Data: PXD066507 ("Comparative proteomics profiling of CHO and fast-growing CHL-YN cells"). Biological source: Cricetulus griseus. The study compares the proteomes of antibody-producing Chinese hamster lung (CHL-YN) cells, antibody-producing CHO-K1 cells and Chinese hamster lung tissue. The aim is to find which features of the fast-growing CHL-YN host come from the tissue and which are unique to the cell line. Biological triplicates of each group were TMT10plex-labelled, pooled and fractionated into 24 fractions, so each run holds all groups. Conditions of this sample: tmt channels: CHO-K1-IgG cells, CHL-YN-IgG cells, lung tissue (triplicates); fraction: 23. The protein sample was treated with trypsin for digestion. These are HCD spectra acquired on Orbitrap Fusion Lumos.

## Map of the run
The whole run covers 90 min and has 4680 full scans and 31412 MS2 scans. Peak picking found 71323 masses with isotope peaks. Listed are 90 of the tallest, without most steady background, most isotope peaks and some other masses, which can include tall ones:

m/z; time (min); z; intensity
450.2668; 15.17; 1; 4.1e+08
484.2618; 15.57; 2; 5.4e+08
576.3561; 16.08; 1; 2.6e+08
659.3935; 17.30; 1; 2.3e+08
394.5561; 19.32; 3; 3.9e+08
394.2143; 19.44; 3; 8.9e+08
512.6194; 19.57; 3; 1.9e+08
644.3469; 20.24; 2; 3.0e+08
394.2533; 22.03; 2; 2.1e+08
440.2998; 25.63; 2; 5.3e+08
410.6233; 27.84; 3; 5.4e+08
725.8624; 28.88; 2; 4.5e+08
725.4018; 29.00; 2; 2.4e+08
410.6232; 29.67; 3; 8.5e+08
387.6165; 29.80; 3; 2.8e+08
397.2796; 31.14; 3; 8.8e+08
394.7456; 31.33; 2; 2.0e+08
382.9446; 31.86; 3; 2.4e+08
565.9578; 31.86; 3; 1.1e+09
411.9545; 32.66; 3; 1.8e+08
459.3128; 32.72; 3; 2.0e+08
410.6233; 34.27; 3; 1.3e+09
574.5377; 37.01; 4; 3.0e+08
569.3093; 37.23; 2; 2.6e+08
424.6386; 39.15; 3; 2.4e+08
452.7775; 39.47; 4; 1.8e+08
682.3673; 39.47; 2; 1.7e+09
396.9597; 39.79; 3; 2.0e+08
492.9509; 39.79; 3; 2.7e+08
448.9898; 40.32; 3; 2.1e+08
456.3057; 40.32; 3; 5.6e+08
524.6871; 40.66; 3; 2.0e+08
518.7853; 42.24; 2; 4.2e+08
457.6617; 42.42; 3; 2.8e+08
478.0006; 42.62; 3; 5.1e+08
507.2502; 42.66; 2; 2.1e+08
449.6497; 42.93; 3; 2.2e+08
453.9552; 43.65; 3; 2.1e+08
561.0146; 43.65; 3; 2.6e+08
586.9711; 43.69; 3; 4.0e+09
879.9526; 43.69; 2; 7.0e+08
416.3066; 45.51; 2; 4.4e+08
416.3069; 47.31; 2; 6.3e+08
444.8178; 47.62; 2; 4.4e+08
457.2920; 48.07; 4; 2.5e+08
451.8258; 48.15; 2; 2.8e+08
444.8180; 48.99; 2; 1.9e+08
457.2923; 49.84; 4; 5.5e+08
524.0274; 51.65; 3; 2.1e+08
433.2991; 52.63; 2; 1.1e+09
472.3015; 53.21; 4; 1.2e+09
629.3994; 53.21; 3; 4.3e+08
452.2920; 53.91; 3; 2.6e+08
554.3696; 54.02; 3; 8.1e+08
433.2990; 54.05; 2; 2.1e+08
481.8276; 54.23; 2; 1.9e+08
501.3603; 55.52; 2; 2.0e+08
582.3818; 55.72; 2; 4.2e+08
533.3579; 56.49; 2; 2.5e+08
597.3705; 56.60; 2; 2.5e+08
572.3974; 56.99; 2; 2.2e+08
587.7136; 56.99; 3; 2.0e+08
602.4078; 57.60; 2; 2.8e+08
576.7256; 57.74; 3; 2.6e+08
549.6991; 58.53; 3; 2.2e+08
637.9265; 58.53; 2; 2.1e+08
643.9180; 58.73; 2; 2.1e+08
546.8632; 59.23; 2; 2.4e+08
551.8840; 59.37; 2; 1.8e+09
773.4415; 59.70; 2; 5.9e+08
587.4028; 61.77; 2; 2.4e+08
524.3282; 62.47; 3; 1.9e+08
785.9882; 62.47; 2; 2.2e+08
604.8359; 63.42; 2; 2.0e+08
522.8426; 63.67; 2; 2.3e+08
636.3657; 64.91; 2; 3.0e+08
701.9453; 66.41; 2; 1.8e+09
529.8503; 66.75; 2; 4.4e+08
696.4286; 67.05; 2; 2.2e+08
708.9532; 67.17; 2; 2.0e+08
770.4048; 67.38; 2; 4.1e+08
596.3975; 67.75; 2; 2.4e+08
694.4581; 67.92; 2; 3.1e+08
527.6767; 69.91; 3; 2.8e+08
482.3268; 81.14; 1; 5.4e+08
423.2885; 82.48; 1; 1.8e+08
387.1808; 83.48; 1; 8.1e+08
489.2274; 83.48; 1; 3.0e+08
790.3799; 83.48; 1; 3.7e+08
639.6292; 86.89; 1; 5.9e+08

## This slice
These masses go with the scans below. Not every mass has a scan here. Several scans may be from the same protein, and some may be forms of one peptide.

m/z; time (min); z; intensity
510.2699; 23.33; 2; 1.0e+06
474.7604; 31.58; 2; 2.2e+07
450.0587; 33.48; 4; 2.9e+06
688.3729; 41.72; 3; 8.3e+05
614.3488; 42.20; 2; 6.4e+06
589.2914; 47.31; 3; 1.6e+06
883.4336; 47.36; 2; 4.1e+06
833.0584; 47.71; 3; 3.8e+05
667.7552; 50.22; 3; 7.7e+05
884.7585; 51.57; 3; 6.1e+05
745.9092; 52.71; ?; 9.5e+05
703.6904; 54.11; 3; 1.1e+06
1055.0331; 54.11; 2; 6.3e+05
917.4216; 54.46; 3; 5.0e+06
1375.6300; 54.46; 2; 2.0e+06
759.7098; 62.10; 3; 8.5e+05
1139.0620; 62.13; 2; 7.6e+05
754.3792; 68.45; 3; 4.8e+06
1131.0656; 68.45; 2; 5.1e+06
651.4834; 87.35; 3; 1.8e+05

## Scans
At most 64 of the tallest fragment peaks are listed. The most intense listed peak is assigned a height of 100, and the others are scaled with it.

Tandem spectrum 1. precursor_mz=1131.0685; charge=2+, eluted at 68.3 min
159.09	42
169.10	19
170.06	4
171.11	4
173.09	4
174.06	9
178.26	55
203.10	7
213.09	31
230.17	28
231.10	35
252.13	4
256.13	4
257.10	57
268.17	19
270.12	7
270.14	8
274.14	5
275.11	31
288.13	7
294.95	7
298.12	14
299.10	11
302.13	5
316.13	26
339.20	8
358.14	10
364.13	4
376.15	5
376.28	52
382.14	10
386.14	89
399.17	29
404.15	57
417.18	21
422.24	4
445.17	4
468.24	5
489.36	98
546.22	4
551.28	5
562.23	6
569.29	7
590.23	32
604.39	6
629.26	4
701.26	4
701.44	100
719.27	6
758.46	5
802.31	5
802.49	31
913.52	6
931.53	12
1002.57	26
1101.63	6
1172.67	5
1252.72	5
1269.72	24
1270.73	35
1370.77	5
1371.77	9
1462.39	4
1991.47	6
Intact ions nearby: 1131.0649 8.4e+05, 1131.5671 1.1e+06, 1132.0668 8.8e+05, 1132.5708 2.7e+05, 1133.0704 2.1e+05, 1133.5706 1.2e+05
Peptide call: (+42.01)-MTEWETATPAVAETPDIK(+229.16)
Reliability: secure
Marked peaks:
m/z 159.09: imm. W
m/z 169.10: PA internal
m/z 171.11: AV internal
m/z 173.09: TA internal
m/z 174.06: b1
m/z 203.10: TE-CO internal
m/z 213.09: PD internal
m/z 230.17: cleaved tag
m/z 231.10: TE internal
m/z 252.13: ATP-H2O internal
m/z 256.13: TAT-H2O internal
m/z 257.10: b2-H2O
m/z 268.17: PAV internal
m/z 270.14: ATP internal
m/z 274.14: TAT internal
m/z 275.11: b2
m/z 288.13: EW-CO internal
m/z 298.12: EW-H2O internal
m/z 302.13: ETA internal
m/z 316.13: EW internal
m/z 339.20: PAVA internal
m/z 376.15: a3
m/z 376.28: y1
m/z 386.14: b3-H2O
m/z 399.17: TEW-H2O internal
m/z 404.15: b3
m/z 417.18: TEW internal
m/z 445.17: EWE internal
m/z 468.24: PAVAE internal
m/z 489.36: y2
m/z 546.22: TEWE internal
m/z 562.23: a4
m/z 569.29: PAVAET internal
m/z 590.23: b4
m/z 604.39: y3
m/z 701.26: b5-H2O
m/z 701.44: y4
m/z 719.27: b5
m/z 802.31: b6-H2O
m/z 802.49: y5
m/z 913.52: y6-H2O
m/z 931.53: y6
m/z 1002.57: y7
m/z 1101.63: y8
m/z 1172.67: y9
m/z 1269.72: y10
m/z 1270.73: y10 isotope
m/z 1370.77: y11

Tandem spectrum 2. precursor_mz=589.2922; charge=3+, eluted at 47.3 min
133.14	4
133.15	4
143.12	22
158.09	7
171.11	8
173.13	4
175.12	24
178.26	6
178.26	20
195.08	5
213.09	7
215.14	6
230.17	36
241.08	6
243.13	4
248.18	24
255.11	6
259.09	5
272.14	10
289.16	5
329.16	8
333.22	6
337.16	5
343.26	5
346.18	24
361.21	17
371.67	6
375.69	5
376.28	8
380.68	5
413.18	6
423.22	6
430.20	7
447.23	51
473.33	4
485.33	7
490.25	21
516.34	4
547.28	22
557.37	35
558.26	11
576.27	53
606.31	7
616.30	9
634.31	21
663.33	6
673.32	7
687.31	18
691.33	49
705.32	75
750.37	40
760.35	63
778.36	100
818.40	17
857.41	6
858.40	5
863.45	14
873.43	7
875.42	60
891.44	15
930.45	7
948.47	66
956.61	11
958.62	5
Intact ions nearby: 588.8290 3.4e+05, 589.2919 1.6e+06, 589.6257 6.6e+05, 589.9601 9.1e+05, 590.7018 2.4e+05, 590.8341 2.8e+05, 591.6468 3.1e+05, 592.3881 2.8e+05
Peptide call: (+229.16)-MEGSGSLGLEETGNR
Reliability: secure
Marked peaks:
m/z 143.12: LG-CO internal
m/z 158.09: y1-NH3
m/z 171.11: LG internal
m/z 175.12: y1
m/z 215.14: LE-CO internal
m/z 230.17: cleaved tag
m/z 241.08: EE-H2O internal
m/z 243.13: LE internal
m/z 259.09: EE internal
m/z 272.14: y2-NH3
m/z 289.16: y2
m/z 329.16: y3-NH3
m/z 333.22: a1
m/z 346.18: y3
m/z 361.21: b1
m/z 430.20: y4-NH3
m/z 447.23: y4
m/z 490.25: b2
m/z 547.28: b3
m/z 558.26: y5-H2O
m/z 576.27: y5
m/z 606.31: a4
m/z 616.30: b4-H2O
m/z 634.31: b4
m/z 663.33: a5
m/z 673.32: b5-H2O
m/z 687.31: y6-H2O
m/z 691.33: b5
m/z 705.32: y6
m/z 750.37: a6
m/z 760.35: b6-H2O
m/z 778.36: b6
m/z 818.40: y7
m/z 857.41: y8-H2O
m/z 863.45: a7
m/z 873.43: b7-H2O
m/z 875.42: y8
m/z 891.44: b7
m/z 930.45: b8-H2O
m/z 948.47: b8

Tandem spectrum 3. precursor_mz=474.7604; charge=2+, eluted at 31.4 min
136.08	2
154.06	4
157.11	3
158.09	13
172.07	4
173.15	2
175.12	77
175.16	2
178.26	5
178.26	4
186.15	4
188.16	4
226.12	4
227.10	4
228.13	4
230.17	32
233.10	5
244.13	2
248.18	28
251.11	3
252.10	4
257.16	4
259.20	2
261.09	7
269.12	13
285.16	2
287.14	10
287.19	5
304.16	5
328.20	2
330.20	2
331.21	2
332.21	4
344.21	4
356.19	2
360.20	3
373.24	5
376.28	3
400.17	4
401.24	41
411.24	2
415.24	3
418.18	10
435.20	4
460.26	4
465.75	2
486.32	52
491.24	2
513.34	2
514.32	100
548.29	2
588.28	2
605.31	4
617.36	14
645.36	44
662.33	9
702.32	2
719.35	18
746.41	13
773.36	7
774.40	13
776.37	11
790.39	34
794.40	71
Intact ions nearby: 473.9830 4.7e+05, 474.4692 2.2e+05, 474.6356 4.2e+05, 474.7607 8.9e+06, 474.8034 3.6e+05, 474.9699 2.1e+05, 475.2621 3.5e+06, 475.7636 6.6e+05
Peptide call: (+229.16)-GGGLMER
Reliability: secure
Marked peaks:
m/z 157.11: y1-H2O
m/z 158.09: y1-NH3
m/z 175.12: y1
m/z 228.13: GGL internal
m/z 230.17: cleaved tag
m/z 233.10: ME-CO internal
m/z 259.20: a1
m/z 261.09: ME internal
m/z 287.14: y2-NH3
m/z 287.19: b1
m/z 304.16: y2
m/z 344.21: b2
m/z 373.24: a3
m/z 401.24: b3
m/z 418.18: y3-NH3
m/z 435.20: y3
m/z 465.75: precursor-H2O++
m/z 486.32: a4
m/z 514.32: b4
m/z 548.29: y4
m/z 588.28: y5-NH3
m/z 605.31: y5
m/z 617.36: a5
m/z 645.36: b5
m/z 662.33: y6
m/z 746.41: a6
m/z 774.40: b6

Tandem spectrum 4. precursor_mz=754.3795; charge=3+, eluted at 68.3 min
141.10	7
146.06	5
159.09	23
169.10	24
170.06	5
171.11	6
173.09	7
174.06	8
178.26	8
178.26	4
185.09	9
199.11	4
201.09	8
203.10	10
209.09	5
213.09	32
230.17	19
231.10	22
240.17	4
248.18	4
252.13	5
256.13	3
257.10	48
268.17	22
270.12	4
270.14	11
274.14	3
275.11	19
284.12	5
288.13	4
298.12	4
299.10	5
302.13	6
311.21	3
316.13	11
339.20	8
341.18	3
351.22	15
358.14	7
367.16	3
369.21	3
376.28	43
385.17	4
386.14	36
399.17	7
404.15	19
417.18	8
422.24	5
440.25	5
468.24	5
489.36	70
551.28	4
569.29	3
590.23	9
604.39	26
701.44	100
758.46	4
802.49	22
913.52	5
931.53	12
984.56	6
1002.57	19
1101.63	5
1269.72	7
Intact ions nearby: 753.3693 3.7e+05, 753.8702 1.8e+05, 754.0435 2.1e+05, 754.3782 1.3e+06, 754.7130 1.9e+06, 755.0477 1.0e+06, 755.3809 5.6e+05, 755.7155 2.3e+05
The same neutral mass as scan 1, at another charge and at about the same time. The peaks in common include that scan's y2, y3, y4, y5, y6, y7, y8 and y10.
Peptide call: (+42.01)-MTEWETATPAVAETPDIK(+229.16)
Reliability: secure
Marked peaks:
m/z 141.10: PA-CO internal
m/z 146.06: a1
m/z 159.09: imm. W
m/z 169.10: PA internal
m/z 171.11: AV internal
m/z 173.09: TA internal
m/z 174.06: b1
m/z 185.09: PD-CO internal
m/z 199.11: TP internal
m/z 201.09: AE internal
m/z 203.10: TE-CO internal
m/z 213.09: PD internal
m/z 230.17: cleaved tag
m/z 231.10: TE internal
m/z 252.13: ATP-H2O internal
m/z 256.13: TAT-H2O internal
m/z 257.10: b2-H2O
m/z 268.17: PAV internal
m/z 270.14: ATP internal
m/z 274.14: TAT internal
m/z 275.11: b2
m/z 284.12: ETA-H2O internal
m/z 288.13: EW-CO internal
m/z 298.12: EW-H2O internal
m/z 302.13: ETA internal
m/z 316.13: EW internal
m/z 339.20: PAVA internal
m/z 341.18: ATPA internal
m/z 351.22: y4++
m/z 369.21: TPAV internal
m/z 376.28: y1
m/z 386.14: b3-H2O
m/z 399.17: TEW-H2O internal
m/z 404.15: b3
m/z 417.18: TEW internal
m/z 468.24: PAVAE internal
m/z 489.36: y2
m/z 569.29: PAVAET internal
m/z 590.23: b4
m/z 604.39: y3
m/z 701.44: y4
m/z 802.49: y5
m/z 913.52: y6-H2O
m/z 931.53: y6
m/z 984.56: y7-H2O
m/z 1002.57: y7
m/z 1101.63: y8
m/z 1269.72: y10

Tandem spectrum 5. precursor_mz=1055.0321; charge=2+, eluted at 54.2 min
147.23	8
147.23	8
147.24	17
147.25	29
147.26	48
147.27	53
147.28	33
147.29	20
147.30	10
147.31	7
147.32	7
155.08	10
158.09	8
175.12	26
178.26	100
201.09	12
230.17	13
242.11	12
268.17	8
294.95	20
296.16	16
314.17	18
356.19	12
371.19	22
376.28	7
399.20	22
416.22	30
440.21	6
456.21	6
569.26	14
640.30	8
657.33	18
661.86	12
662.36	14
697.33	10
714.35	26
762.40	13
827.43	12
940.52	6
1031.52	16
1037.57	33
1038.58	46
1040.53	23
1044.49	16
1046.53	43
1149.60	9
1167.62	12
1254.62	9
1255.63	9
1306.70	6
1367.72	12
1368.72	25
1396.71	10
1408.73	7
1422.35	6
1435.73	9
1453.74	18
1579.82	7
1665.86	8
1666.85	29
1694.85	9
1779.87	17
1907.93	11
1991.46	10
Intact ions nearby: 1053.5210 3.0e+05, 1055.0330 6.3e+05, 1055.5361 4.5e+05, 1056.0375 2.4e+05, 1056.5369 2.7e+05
Peptide call: (+42.01)-ASLGSEAEREPLLGPGSPGSR
Reliability: secure
Marked peaks:
m/z 158.09: y1-NH3
m/z 175.12: y1
m/z 201.09: b2
m/z 242.11: PGS internal
m/z 268.17: LGP internal
m/z 296.16: b3-H2O
m/z 314.17: b3
m/z 371.19: b4
m/z 399.20: y4-NH3
m/z 416.22: y4
m/z 440.21: b5-H2O
m/z 569.26: b6-H2O
m/z 657.33: y7
m/z 661.86: y13++
m/z 662.36: y13++ isotope
m/z 697.33: y8-NH3
m/z 714.35: y8
m/z 827.43: y9
m/z 940.52: y10
m/z 1037.57: y11
m/z 1046.53: precursor-NH3++

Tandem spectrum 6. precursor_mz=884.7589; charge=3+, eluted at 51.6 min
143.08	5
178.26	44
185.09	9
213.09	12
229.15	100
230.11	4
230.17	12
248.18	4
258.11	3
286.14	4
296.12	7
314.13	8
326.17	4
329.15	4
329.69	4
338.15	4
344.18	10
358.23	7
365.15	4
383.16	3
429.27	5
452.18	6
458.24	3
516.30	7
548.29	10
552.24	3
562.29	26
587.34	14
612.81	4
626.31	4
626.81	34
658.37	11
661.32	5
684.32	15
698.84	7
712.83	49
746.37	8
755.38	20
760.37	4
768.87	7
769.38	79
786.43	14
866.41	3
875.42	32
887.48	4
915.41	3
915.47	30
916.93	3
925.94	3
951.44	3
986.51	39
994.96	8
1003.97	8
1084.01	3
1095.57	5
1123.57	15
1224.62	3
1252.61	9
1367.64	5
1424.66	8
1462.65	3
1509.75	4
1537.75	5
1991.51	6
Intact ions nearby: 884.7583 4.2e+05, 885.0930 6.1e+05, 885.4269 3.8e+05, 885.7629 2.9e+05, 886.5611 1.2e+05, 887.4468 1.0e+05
Peptide call: (+229.16)-QASAAQEAHEN(+0.98)GLPDTSSAAAADPL
Reliability: secure
Marked peaks:
m/z 143.08: AA internal
m/z 185.09: PD-CO internal
m/z 213.09: PD internal
m/z 229.15: y2
m/z 230.11: ASA internal
m/z 230.17: cleaved tag
m/z 258.11: QE internal
m/z 286.14: N(+0.98)GL internal
m/z 296.12: PDT-H2O internal
m/z 314.13: PDT internal
m/z 326.17: y3-H2O
m/z 329.15: AQE internal
m/z 338.15: EAH internal
m/z 344.18: y3
m/z 358.23: b1
m/z 429.27: b2
m/z 516.30: b3
m/z 562.29: b9++
m/z 587.34: b4
m/z 626.81: b10++
m/z 658.37: b5
m/z 684.32: b11++
m/z 712.83: b12++
m/z 760.37: b13-H2O++
m/z 769.38: b13++
m/z 786.43: b6
m/z 866.41: b15-H2O++
m/z 875.42: b15++
m/z 887.48: a7
m/z 915.47: b7
m/z 916.93: b16-H2O++
m/z 925.94: b16++
m/z 986.51: b8
m/z 1003.97: b18-H2O++
m/z 1084.01: b20++
m/z 1095.57: a9
m/z 1123.57: b9
m/z 1224.62: a10
m/z 1252.61: b10
m/z 1367.64: b11
m/z 1424.66: b12
m/z 1509.75: a13
m/z 1537.75: b13

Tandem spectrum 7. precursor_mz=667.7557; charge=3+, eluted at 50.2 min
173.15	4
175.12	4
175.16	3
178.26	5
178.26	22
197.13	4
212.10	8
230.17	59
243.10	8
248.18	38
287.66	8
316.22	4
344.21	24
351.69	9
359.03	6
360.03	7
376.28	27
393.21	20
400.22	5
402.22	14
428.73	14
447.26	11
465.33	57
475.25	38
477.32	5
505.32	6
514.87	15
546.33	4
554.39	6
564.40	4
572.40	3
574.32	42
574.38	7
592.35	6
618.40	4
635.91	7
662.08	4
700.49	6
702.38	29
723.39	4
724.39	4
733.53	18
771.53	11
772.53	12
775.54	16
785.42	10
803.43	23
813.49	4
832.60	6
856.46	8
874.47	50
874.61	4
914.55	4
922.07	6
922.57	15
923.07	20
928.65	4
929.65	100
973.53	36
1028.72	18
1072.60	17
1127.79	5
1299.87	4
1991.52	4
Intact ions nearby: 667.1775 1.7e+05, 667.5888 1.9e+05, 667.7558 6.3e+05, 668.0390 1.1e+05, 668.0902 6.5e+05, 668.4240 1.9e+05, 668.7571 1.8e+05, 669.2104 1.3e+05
Peptide call: (+229.16)-NMVQTAVVPVK(+229.16)K(+229.16)
Reliability: secure
Marked peaks:
m/z 197.13: VP internal
m/z 230.17: cleaved tag
m/z 316.22: a1
m/z 344.21: b1
m/z 376.28: y1
m/z 400.22: VQTA internal
m/z 447.26: a2
m/z 465.33: y4++
m/z 475.25: b2
m/z 514.87: y5++
m/z 546.33: a3
m/z 554.39: PVK(+229.16) internal
m/z 564.40: y6++
m/z 574.32: b3
m/z 662.08: precursor-NH3+++
m/z 702.38: b4
m/z 733.53: y2
m/z 785.42: b5-H2O
m/z 803.43: b5
m/z 813.49: b11++
m/z 832.60: y3
m/z 856.46: b6-H2O
m/z 874.47: b6
m/z 929.65: y4
m/z 973.53: b7
m/z 1028.72: y5
m/z 1072.60: b8
m/z 1127.79: y6
m/z 1299.87: y8

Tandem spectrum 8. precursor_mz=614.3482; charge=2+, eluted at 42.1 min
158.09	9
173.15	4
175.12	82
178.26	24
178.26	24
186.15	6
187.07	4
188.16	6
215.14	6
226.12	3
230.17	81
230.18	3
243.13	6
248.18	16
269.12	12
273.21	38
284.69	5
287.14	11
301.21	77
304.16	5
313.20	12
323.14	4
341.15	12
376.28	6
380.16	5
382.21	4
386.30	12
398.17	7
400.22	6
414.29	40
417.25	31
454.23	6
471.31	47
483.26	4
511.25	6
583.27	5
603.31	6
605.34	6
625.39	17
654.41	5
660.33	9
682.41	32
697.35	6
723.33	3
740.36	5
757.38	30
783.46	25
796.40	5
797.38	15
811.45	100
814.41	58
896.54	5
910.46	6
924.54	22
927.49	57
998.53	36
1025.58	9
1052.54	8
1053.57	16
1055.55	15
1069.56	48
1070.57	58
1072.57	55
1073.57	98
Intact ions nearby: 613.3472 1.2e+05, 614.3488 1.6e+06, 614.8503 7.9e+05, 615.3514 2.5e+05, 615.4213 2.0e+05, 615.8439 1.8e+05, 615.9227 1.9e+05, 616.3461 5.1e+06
Peptide call: (+229.16)-ALGPGGELER
Reliability: secure
Marked peaks:
m/z 158.09: y1-NH3
m/z 175.12: y1
m/z 187.07: GE internal
m/z 215.14: EL-CO internal
m/z 230.17: cleaved tag
m/z 243.13: EL internal
m/z 269.12: GPGG internal
m/z 273.21: a1
m/z 287.14: y2-NH3
m/z 301.21: b1
m/z 304.16: y2
m/z 341.15: PGGE internal
m/z 386.30: a2
m/z 400.22: y3-NH3
m/z 414.29: b2
m/z 417.25: y3
m/z 454.23: PGGEL internal
m/z 471.31: b3
m/z 583.27: PGGELE internal
m/z 603.31: y5
m/z 605.34: precursor-H2O++
m/z 625.39: b5
m/z 654.41: a6
m/z 660.33: y6
m/z 682.41: b6
m/z 740.36: y7-NH3
m/z 757.38: y7
m/z 783.46: a7
m/z 796.40: y8-H2O
m/z 797.38: y8-NH3
m/z 811.45: b7
m/z 814.41: y8
m/z 896.54: a8
m/z 910.46: y9-NH3
m/z 924.54: b8
m/z 927.49: y9
m/z 1025.58: a9
m/z 1053.57: b9

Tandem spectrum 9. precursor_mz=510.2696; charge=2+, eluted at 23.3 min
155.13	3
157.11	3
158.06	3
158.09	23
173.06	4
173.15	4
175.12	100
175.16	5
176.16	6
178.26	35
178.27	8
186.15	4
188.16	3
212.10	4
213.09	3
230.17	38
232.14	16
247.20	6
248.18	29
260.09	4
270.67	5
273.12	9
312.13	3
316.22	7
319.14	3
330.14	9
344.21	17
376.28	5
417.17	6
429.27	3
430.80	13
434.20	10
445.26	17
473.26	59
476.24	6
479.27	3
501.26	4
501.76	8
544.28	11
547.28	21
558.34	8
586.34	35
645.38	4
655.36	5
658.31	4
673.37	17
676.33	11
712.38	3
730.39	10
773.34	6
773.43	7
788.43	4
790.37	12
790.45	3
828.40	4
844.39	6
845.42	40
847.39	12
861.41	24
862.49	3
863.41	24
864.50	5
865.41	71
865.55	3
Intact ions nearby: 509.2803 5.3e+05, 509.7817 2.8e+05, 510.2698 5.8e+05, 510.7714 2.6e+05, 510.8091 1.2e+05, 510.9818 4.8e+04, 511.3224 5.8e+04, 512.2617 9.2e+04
Peptide call: (+229.16)-NELSGDR
Reliability: secure
Marked peaks:
m/z 157.11: y1-H2O
m/z 158.09: y1-NH3
m/z 173.06: GD internal
m/z 175.12: y1
m/z 230.17: cleaved tag
m/z 260.09: SGD internal
m/z 273.12: y2-NH3
m/z 316.22: a1
m/z 330.14: y3-NH3
m/z 344.21: b1
m/z 417.17: y4-NH3
m/z 434.20: y4
m/z 445.26: a2
m/z 473.26: b2
m/z 501.26: precursor-H2O++
m/z 501.76: precursor-NH3++
m/z 547.28: y5
m/z 558.34: a3
m/z 586.34: b3
m/z 645.38: a4
m/z 655.36: b4-H2O
m/z 658.31: y6-H2O
m/z 673.37: b4
m/z 676.33: y6
m/z 712.38: b5-H2O
m/z 730.39: b5
m/z 828.40: b6-NH3
m/z 845.42: b6

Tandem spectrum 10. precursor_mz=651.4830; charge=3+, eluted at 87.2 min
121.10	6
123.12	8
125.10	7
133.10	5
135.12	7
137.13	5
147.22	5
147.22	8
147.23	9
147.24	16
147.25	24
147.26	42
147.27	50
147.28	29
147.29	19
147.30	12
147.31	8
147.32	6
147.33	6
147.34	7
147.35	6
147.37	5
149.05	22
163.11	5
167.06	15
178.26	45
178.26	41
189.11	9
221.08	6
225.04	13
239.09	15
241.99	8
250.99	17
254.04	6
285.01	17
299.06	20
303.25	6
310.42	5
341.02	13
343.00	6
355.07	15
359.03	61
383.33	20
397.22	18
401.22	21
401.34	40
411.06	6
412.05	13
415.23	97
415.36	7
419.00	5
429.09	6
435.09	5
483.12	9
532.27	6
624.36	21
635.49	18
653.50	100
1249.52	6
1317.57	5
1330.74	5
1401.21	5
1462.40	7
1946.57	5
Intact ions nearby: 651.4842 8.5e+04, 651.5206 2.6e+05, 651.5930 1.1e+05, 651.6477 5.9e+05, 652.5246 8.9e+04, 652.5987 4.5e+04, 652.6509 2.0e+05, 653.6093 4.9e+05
Peptide call: unidentified

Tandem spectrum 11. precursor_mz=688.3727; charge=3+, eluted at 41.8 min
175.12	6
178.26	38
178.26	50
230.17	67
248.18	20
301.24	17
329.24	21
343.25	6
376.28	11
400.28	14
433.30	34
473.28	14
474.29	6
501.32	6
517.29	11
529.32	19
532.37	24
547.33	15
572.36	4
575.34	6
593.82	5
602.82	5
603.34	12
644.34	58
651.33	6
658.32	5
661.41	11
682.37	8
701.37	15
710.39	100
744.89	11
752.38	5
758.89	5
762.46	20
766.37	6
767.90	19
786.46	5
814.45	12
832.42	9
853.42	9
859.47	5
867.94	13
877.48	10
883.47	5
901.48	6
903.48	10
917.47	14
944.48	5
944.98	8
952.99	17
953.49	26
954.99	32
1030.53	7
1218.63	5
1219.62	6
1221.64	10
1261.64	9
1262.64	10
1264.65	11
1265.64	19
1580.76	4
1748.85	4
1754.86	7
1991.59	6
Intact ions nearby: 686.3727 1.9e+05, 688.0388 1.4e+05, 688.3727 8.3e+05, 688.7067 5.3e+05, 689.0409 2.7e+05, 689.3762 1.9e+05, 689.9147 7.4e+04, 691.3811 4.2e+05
Peptide call: (+229.16)-VAEN(+0.98)GLSERDTEVGK(+229.16)
Reliability: secure
Marked peaks:
m/z 230.17: cleaved tag
m/z 301.24: a1
m/z 329.24: b1
m/z 376.28: y1
m/z 400.28: b2
m/z 433.30: y2
m/z 501.32: a3
m/z 517.29: y7++
m/z 529.32: b3
m/z 532.37: y3
m/z 593.82: b9++
m/z 644.34: b4
m/z 651.33: b10++
m/z 661.41: y4
m/z 682.37: precursor-H2O+++
m/z 701.37: b5
m/z 710.39: y11++
m/z 758.89: y12-H2O++
m/z 762.46: y5
m/z 766.37: b12++
m/z 767.90: y12++
m/z 786.46: a6
m/z 814.45: b6
m/z 832.42: y13++
m/z 859.47: y6-H2O
m/z 867.94: y14++
m/z 877.48: y6
m/z 883.47: b7-H2O
m/z 901.48: b7
m/z 1030.53: b8

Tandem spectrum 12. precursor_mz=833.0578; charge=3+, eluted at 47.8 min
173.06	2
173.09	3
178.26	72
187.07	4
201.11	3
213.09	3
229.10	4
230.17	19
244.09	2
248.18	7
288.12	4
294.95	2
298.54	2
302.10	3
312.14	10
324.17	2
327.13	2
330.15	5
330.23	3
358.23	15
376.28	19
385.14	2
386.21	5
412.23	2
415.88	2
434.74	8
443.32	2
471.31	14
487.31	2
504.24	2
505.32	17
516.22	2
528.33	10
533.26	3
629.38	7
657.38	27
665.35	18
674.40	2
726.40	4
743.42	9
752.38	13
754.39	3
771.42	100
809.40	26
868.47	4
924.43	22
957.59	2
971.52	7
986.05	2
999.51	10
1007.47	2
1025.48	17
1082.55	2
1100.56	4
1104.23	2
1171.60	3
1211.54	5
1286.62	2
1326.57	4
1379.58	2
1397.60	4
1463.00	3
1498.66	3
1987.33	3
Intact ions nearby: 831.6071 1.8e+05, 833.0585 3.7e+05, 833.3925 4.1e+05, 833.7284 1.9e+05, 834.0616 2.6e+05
Peptide call: (+229.16)-QIGENPMTADGETN(+0.98)GSC(+57.02)EK(+229.16)
Reliability: secure
Marked peaks:
m/z 173.06: DG internal
m/z 173.09: TA internal
m/z 187.07: GE internal
m/z 201.11: PM-CO internal
m/z 229.10: PM internal
m/z 230.17: cleaved tag
m/z 244.09: EN internal
m/z 288.12: TAD internal
m/z 302.10: DGE internal
m/z 312.14: PMT-H2O internal
m/z 324.17: y3-H2O++
m/z 330.15: PMT internal
m/z 330.23: a1
m/z 358.23: b1
m/z 376.28: y1
m/z 443.32: a2
m/z 471.31: b2
m/z 487.31: y2-H2O
m/z 504.24: y7-H2O++
m/z 505.32: y2
m/z 516.22: PMTAD internal
m/z 528.33: b3
m/z 629.38: a4
m/z 657.38: b4
m/z 665.35: y3
m/z 743.42: a5
m/z 752.38: y4
m/z 754.39: b5-NH3
m/z 771.42: b5
m/z 809.40: y5
m/z 868.47: b6
m/z 924.43: y6
m/z 971.52: a7
m/z 999.51: b7
m/z 1007.47: y7-H2O
m/z 1025.48: y7
m/z 1082.55: b8-H2O
m/z 1100.56: b8
m/z 1171.60: b9
m/z 1211.54: y9
m/z 1286.62: b10
m/z 1326.57: y10
m/z 1379.58: y11-H2O
m/z 1397.60: y11
m/z 1498.66: y12

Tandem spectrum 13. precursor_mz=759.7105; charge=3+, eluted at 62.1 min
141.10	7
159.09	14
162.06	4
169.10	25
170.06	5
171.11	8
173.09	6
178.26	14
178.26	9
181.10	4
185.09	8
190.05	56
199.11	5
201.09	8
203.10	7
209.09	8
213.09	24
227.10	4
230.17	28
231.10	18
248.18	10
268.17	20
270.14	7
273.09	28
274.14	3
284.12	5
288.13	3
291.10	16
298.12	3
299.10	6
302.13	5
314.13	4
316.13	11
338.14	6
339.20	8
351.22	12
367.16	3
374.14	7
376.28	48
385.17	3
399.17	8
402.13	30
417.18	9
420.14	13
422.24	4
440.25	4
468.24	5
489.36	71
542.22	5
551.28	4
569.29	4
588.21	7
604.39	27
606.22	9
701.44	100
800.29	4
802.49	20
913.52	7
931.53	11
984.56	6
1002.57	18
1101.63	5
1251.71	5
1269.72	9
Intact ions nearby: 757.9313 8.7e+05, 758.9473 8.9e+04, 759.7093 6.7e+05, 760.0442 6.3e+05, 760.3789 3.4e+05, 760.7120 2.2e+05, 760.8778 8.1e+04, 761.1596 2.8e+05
Relative to scan 1, the neutral mass is about 15.99 Da heavier. Recurring here: that scan's y2, y3, y4, y5, y6, y7, y8 and y10. Shifted by that mass: that scan's b2 to 291.10, b3 to 420.14, b4 to 606.22.
Peptide call: (+42.01)-M(+15.99)TEWETATPAVAETPDIK(+229.16)
Reliability: secure
Marked peaks:
m/z 141.10: PA-CO internal
m/z 159.09: imm. W
m/z 162.06: a1
m/z 169.10: PA internal
m/z 171.11: AV internal
m/z 173.09: TA internal
m/z 181.10: TP-H2O internal
m/z 185.09: PD-CO internal
m/z 190.05: b1
m/z 199.11: TP internal
m/z 201.09: AE internal
m/z 203.10: TE-CO internal
m/z 213.09: PD internal
m/z 227.10: b2-CH4SO
m/z 230.17: cleaved tag
m/z 231.10: TE internal
m/z 268.17: PAV internal
m/z 270.14: ATP internal
m/z 273.09: b2-H2O
m/z 274.14: TAT internal
m/z 284.12: ETA-H2O internal
m/z 288.13: EW-CO internal
m/z 291.10: b2
m/z 298.12: EW-H2O internal
m/z 302.13: ETA internal
m/z 314.13: TPD internal
m/z 316.13: EW internal
m/z 339.20: PAVA internal
m/z 351.22: y4++
m/z 376.28: y1
m/z 399.17: TEW-H2O internal
m/z 402.13: b3-H2O
m/z 417.18: TEW internal
m/z 420.14: b3
m/z 468.24: PAVAE internal
m/z 489.36: y2
m/z 542.22: b4-CH4SO
m/z 569.29: PAVAET internal
m/z 588.21: b4-H2O
m/z 604.39: y3
m/z 606.22: b4
m/z 701.44: y4
m/z 802.49: y5
m/z 913.52: y6-H2O
m/z 931.53: y6
m/z 984.56: y7-H2O
m/z 1002.57: y7
m/z 1101.63: y8
m/z 1251.71: y10-H2O
m/z 1269.72: y10

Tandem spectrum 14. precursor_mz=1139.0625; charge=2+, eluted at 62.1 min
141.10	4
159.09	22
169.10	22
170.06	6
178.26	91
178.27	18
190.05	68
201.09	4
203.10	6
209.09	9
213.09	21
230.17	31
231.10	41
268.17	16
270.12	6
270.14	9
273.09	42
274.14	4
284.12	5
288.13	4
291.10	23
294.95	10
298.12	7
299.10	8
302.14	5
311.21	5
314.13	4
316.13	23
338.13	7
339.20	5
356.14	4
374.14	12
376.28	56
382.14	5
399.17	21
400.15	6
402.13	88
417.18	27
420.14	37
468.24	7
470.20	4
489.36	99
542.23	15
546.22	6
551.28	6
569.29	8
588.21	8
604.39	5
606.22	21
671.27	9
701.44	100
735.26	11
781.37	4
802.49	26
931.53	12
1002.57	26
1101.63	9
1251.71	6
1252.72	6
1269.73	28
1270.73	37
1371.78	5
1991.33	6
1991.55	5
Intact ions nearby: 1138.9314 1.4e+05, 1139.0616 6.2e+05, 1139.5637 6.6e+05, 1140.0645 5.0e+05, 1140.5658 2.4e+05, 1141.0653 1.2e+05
Same neutral mass as scan 13, at another charge and at about the same time. Recurring here: scan 13's y2, y3, y4, y5, y6, y7, y8 and y10.
Peptide call: (+42.01)-M(+15.99)TEWETATPAVAETPDIK(+229.16)
Reliability: secure
Marked peaks:
m/z 141.10: PA-CO internal
m/z 159.09: imm. W
m/z 169.10: PA internal
m/z 190.05: b1
m/z 201.09: AE internal
m/z 203.10: TE-CO internal
m/z 213.09: PD internal
m/z 230.17: cleaved tag
m/z 231.10: TE internal
m/z 268.17: PAV internal
m/z 270.14: ATP internal
m/z 273.09: b2-H2O
m/z 274.14: TAT internal
m/z 284.12: ETA-H2O internal
m/z 288.13: EW-CO internal
m/z 291.10: b2
m/z 298.12: EW-H2O internal
m/z 302.14: ETA internal
m/z 314.13: TPD internal
m/z 316.13: EW internal
m/z 339.20: PAVA internal
m/z 356.14: b3-CH4SO
m/z 376.28: y1
m/z 399.17: TEW-H2O internal
m/z 402.13: b3-H2O
m/z 417.18: TEW internal
m/z 420.14: b3
m/z 468.24: PAVAE internal
m/z 489.36: y2
m/z 542.23: b4-CH4SO
m/z 546.22: TEWE internal
m/z 569.29: PAVAET internal
m/z 588.21: b4-H2O
m/z 604.39: y3
m/z 606.22: b4
m/z 671.27: b5-CH4SO
m/z 701.44: y4
m/z 735.26: b5
m/z 802.49: y5
m/z 931.53: y6
m/z 1002.57: y7
m/z 1101.63: y8
m/z 1251.71: y10-H2O
m/z 1252.72: y10-H2O isotope
m/z 1269.73: y10
m/z 1270.73: y10 isotope

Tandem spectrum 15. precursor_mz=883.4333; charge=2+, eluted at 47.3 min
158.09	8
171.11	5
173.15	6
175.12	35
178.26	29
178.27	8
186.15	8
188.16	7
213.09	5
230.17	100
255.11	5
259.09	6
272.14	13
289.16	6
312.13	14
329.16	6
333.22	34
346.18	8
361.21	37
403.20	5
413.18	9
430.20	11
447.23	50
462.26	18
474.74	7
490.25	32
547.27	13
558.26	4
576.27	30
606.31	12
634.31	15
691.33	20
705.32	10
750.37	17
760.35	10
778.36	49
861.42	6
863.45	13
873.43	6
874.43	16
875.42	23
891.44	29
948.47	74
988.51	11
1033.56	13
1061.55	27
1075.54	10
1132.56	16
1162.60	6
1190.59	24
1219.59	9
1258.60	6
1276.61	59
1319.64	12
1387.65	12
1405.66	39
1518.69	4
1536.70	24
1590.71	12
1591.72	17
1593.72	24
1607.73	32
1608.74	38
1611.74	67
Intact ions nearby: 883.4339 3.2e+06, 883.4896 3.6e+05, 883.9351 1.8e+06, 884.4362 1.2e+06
Same neutral mass as scan 2, in a different charge state and at about the same time. Shared peaks include that scan's b8, y1, y2, y3, y4, y5, y6 and y8.
Peptide call: (+229.16)-MEGSGSLGLEETGNR
Reliability: secure
Marked peaks:
m/z 158.09: y1-NH3
m/z 171.11: LG internal
m/z 175.12: y1
m/z 230.17: cleaved tag
m/z 259.09: EE internal
m/z 272.14: y2-NH3
m/z 289.16: y2
m/z 329.16: y3-NH3
m/z 333.22: a1
m/z 346.18: y3
m/z 361.21: b1
m/z 430.20: y4-NH3
m/z 447.23: y4
m/z 462.26: a2
m/z 490.25: b2
m/z 547.27: b3
m/z 558.26: y5-H2O
m/z 576.27: y5
m/z 606.31: a4
m/z 634.31: b4
m/z 691.33: b5
m/z 705.32: y6
m/z 750.37: a6
m/z 760.35: b6-H2O
m/z 778.36: b6
m/z 863.45: a7
m/z 873.43: b7-H2O
m/z 874.43: precursor-H2O++
m/z 875.42: y8
m/z 891.44: b7
m/z 948.47: b8
m/z 988.51: y9
m/z 1033.56: a9
m/z 1061.55: b9
m/z 1075.54: y10
m/z 1132.56: y11
m/z 1162.60: a10
m/z 1190.59: b10
m/z 1219.59: y12
m/z 1258.60: y13-H2O
m/z 1276.61: y13
m/z 1319.64: b11
m/z 1387.65: y14-H2O
m/z 1405.66: y14

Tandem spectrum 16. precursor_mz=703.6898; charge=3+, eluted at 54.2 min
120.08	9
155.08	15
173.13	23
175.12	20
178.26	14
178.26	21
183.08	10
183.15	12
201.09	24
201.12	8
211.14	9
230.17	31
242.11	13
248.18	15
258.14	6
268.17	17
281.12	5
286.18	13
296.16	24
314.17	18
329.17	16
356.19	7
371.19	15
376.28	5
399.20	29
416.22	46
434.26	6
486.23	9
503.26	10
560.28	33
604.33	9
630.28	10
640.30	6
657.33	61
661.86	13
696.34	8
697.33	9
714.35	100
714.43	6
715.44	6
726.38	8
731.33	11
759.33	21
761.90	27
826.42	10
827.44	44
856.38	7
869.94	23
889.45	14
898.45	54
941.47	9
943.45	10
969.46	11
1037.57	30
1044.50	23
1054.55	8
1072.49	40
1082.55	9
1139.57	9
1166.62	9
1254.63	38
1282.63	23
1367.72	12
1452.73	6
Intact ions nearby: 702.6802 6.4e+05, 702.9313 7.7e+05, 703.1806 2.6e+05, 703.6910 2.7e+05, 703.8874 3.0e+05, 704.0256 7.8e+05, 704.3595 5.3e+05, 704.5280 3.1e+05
Same neutral mass as scan 5, in a different charge state and at about the same time. Recurring here: that scan's b4, y1, y4, y7, y8, y9, y11 and y13++.
Peptide call: (+42.01)-ASLGSEAEREPLLGPGSPGSR
Reliability: secure
Marked peaks:
m/z 155.08: GP internal
m/z 173.13: SL-CO internal
m/z 175.12: y1
m/z 183.08: b2-H2O
m/z 183.15: PL-CO internal
m/z 201.09: b2
m/z 201.12: SL internal
m/z 211.14: PL internal
m/z 242.11: PGS internal
m/z 258.14: SLG internal
m/z 268.17: LGP internal
m/z 286.18: a3
m/z 296.16: b3-H2O
m/z 314.17: b3
m/z 329.17: y7++
m/z 371.19: b4
m/z 399.20: y4-NH3
m/z 416.22: y4
m/z 486.23: y5-NH3
m/z 503.26: y5
m/z 560.28: y6
m/z 657.33: y7
m/z 661.86: y13++
m/z 696.34: y8-H2O
m/z 697.33: y8-NH3
m/z 714.35: y8
m/z 726.38: y14++
m/z 761.90: y15++
m/z 826.42: y16++
m/z 827.44: y9
m/z 869.94: y17++
m/z 889.45: y18-H2O++
m/z 898.45: y18++
m/z 943.45: b9
m/z 1037.57: y11
m/z 1044.50: a10
m/z 1072.49: b10
m/z 1166.62: y12
m/z 1254.63: a12
m/z 1282.63: b12
m/z 1452.73: b14

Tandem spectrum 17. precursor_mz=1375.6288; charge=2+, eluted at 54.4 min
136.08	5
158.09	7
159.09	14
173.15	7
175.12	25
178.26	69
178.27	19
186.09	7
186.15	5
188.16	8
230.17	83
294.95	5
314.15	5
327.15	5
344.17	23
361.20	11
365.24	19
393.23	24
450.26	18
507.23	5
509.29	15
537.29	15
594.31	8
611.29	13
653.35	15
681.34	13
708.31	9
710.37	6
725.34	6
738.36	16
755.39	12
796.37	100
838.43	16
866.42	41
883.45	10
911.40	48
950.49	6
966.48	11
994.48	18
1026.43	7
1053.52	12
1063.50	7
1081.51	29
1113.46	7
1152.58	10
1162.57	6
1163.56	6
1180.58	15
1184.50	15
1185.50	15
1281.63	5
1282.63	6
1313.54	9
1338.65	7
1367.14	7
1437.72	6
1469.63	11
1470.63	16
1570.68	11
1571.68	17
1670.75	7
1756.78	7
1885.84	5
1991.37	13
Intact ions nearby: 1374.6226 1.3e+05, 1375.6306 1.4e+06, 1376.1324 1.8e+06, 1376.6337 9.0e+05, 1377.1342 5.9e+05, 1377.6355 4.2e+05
Peptide call: (+229.16)-YGSGSGQQSVTGVEASDDANSYWR
Reliability: secure
Marked peaks:
m/z 136.08: imm. Y
m/z 158.09: y1-NH3
m/z 159.09: imm. W
m/z 175.12: y1
m/z 186.09: GQ internal
m/z 230.17: cleaved tag
m/z 314.15: GQQ internal
m/z 344.17: y2-NH3
m/z 361.20: y2
m/z 365.24: a1
m/z 393.23: b1
m/z 450.26: b2
m/z 507.23: y3-NH3
m/z 509.29: a3
m/z 537.29: b3
m/z 594.31: b4
m/z 611.29: y4
m/z 653.35: a5
m/z 681.34: b5
m/z 708.31: y5-NH3
m/z 710.37: a6
m/z 725.34: y5
m/z 738.36: b6
m/z 796.37: y6
m/z 838.43: a7
m/z 866.42: b7
m/z 911.40: y7
m/z 966.48: a8
m/z 994.48: b8
m/z 1026.43: y8
m/z 1053.52: a9
m/z 1063.50: b9-H2O
m/z 1081.51: b9
m/z 1113.46: y9
m/z 1152.58: a10
m/z 1162.57: b10-H2O
m/z 1163.56: b10-NH3
m/z 1180.58: b10
m/z 1184.50: y10
m/z 1185.50: y10 isotope
m/z 1281.63: b11
m/z 1282.63: b11 isotope
m/z 1313.54: y11
m/z 1338.65: b12
m/z 1437.72: b13
m/z 1469.63: y13
m/z 1470.63: y13 isotope
m/z 1570.68: y14
m/z 1571.68: y14 isotope
m/z 1756.78: y16

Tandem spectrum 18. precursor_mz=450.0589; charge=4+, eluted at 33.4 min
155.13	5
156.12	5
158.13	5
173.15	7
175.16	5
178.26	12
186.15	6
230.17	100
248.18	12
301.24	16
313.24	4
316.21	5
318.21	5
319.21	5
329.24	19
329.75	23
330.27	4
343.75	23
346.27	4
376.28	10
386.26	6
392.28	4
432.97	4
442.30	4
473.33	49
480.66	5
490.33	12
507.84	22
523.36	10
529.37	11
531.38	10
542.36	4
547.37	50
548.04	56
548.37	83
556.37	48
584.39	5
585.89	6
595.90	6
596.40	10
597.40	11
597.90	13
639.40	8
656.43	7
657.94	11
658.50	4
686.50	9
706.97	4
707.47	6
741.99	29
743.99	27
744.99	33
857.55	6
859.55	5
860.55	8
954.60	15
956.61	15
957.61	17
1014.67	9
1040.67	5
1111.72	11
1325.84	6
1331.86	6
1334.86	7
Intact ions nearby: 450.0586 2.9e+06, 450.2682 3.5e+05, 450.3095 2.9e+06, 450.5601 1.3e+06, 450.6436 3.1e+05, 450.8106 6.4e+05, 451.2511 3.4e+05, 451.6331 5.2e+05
Peptide call: (+229.16)-VK(+229.16)PPSK(+229.16)PK(+229.16)
Reliability: secure
Marked peaks:
m/z 230.17: cleaved tag
m/z 301.24: a1
m/z 329.24: b1
m/z 343.75: b2++
m/z 376.28: y1
m/z 392.28: b3++
m/z 442.30: b6+++
m/z 473.33: y2
m/z 490.33: y7+++
m/z 507.84: y5++
m/z 556.37: y6++
m/z 639.40: K(+229.16)PPS internal
m/z 658.50: a2
m/z 686.50: b2
m/z 1014.67: y5
m/z 1111.72: y6

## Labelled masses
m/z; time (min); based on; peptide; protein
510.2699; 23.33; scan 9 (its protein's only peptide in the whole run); (+229.16)-NELSGDR; Mki67 (rests on one peptide)
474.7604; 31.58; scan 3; (+229.16)-GGGLMER; Adprh
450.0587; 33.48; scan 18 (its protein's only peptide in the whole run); (+229.16)-VK(+229.16)PPSK(+229.16)PK(+229.16); Procollagen C-endopeptidase enhancer 1 (G3I664) (rests on one peptide)
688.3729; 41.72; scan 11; (+229.16)-VAEN(+0.98)GLSERDTEVGK(+229.16); Ehmt1
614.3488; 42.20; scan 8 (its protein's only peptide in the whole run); (+229.16)-ALGPGGELER; Tmem199 (rests on one peptide)
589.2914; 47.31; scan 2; (+229.16)-MEGSGSLGLEETGNR; Ppp1r8
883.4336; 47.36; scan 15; (+229.16)-MEGSGSLGLEETGNR; Ppp1r8
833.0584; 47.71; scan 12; (+229.16)-QIGENPMTADGETN(+0.98)GSC(+57.02)EK(+229.16); Ehmt1
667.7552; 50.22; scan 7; (+229.16)-NMVQTAVVPVK(+229.16)K(+229.16); Ppp1r8
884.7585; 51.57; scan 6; (+229.16)-QASAAQEAHEN(+0.98)GLPDTSSAAAADPL; Ehmt1
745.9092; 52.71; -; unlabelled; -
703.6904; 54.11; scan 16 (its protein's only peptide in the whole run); (+42.01)-ASLGSEAEREPLLGPGSPGSR; Mfsd8 (rests on one peptide)
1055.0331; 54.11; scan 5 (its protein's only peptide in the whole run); (+42.01)-ASLGSEAEREPLLGPGSPGSR; Mfsd8 (rests on one peptide)
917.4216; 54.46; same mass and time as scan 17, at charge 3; (+229.16)-YGSGSGQQSVTGVEASDDANSYWR; Sdf2l1
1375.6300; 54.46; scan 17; (+229.16)-YGSGSGQQSVTGVEASDDANSYWR; Sdf2l1
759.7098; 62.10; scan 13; (+42.01)-M(+15.99)TEWETATPAVAETPDIK(+229.16); Rps5
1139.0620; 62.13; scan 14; (+42.01)-M(+15.99)TEWETATPAVAETPDIK(+229.16); Rps5
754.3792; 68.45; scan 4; (+42.01)-MTEWETATPAVAETPDIK(+229.16); Rps5
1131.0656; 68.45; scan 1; (+42.01)-MTEWETATPAVAETPDIK(+229.16); Rps5
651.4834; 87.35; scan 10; unlabelled; -

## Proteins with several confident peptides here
- Scans 2, 7 and 15: 2 peptides of Nuclear inhibitor of protein phosphatase 1 (Ppp1r8, G3H203). These scans cover residues 224-235 and 238-252 of its 351 residues.
- Scans 6, 11 and 12: 3 peptides of [histone H3]-lysine(9) N-methyltransferase (Ehmt1, A0A8C2QCS3). These scans cover residues 57-75, 106-120 and 1279-1303 of its 1303 residues.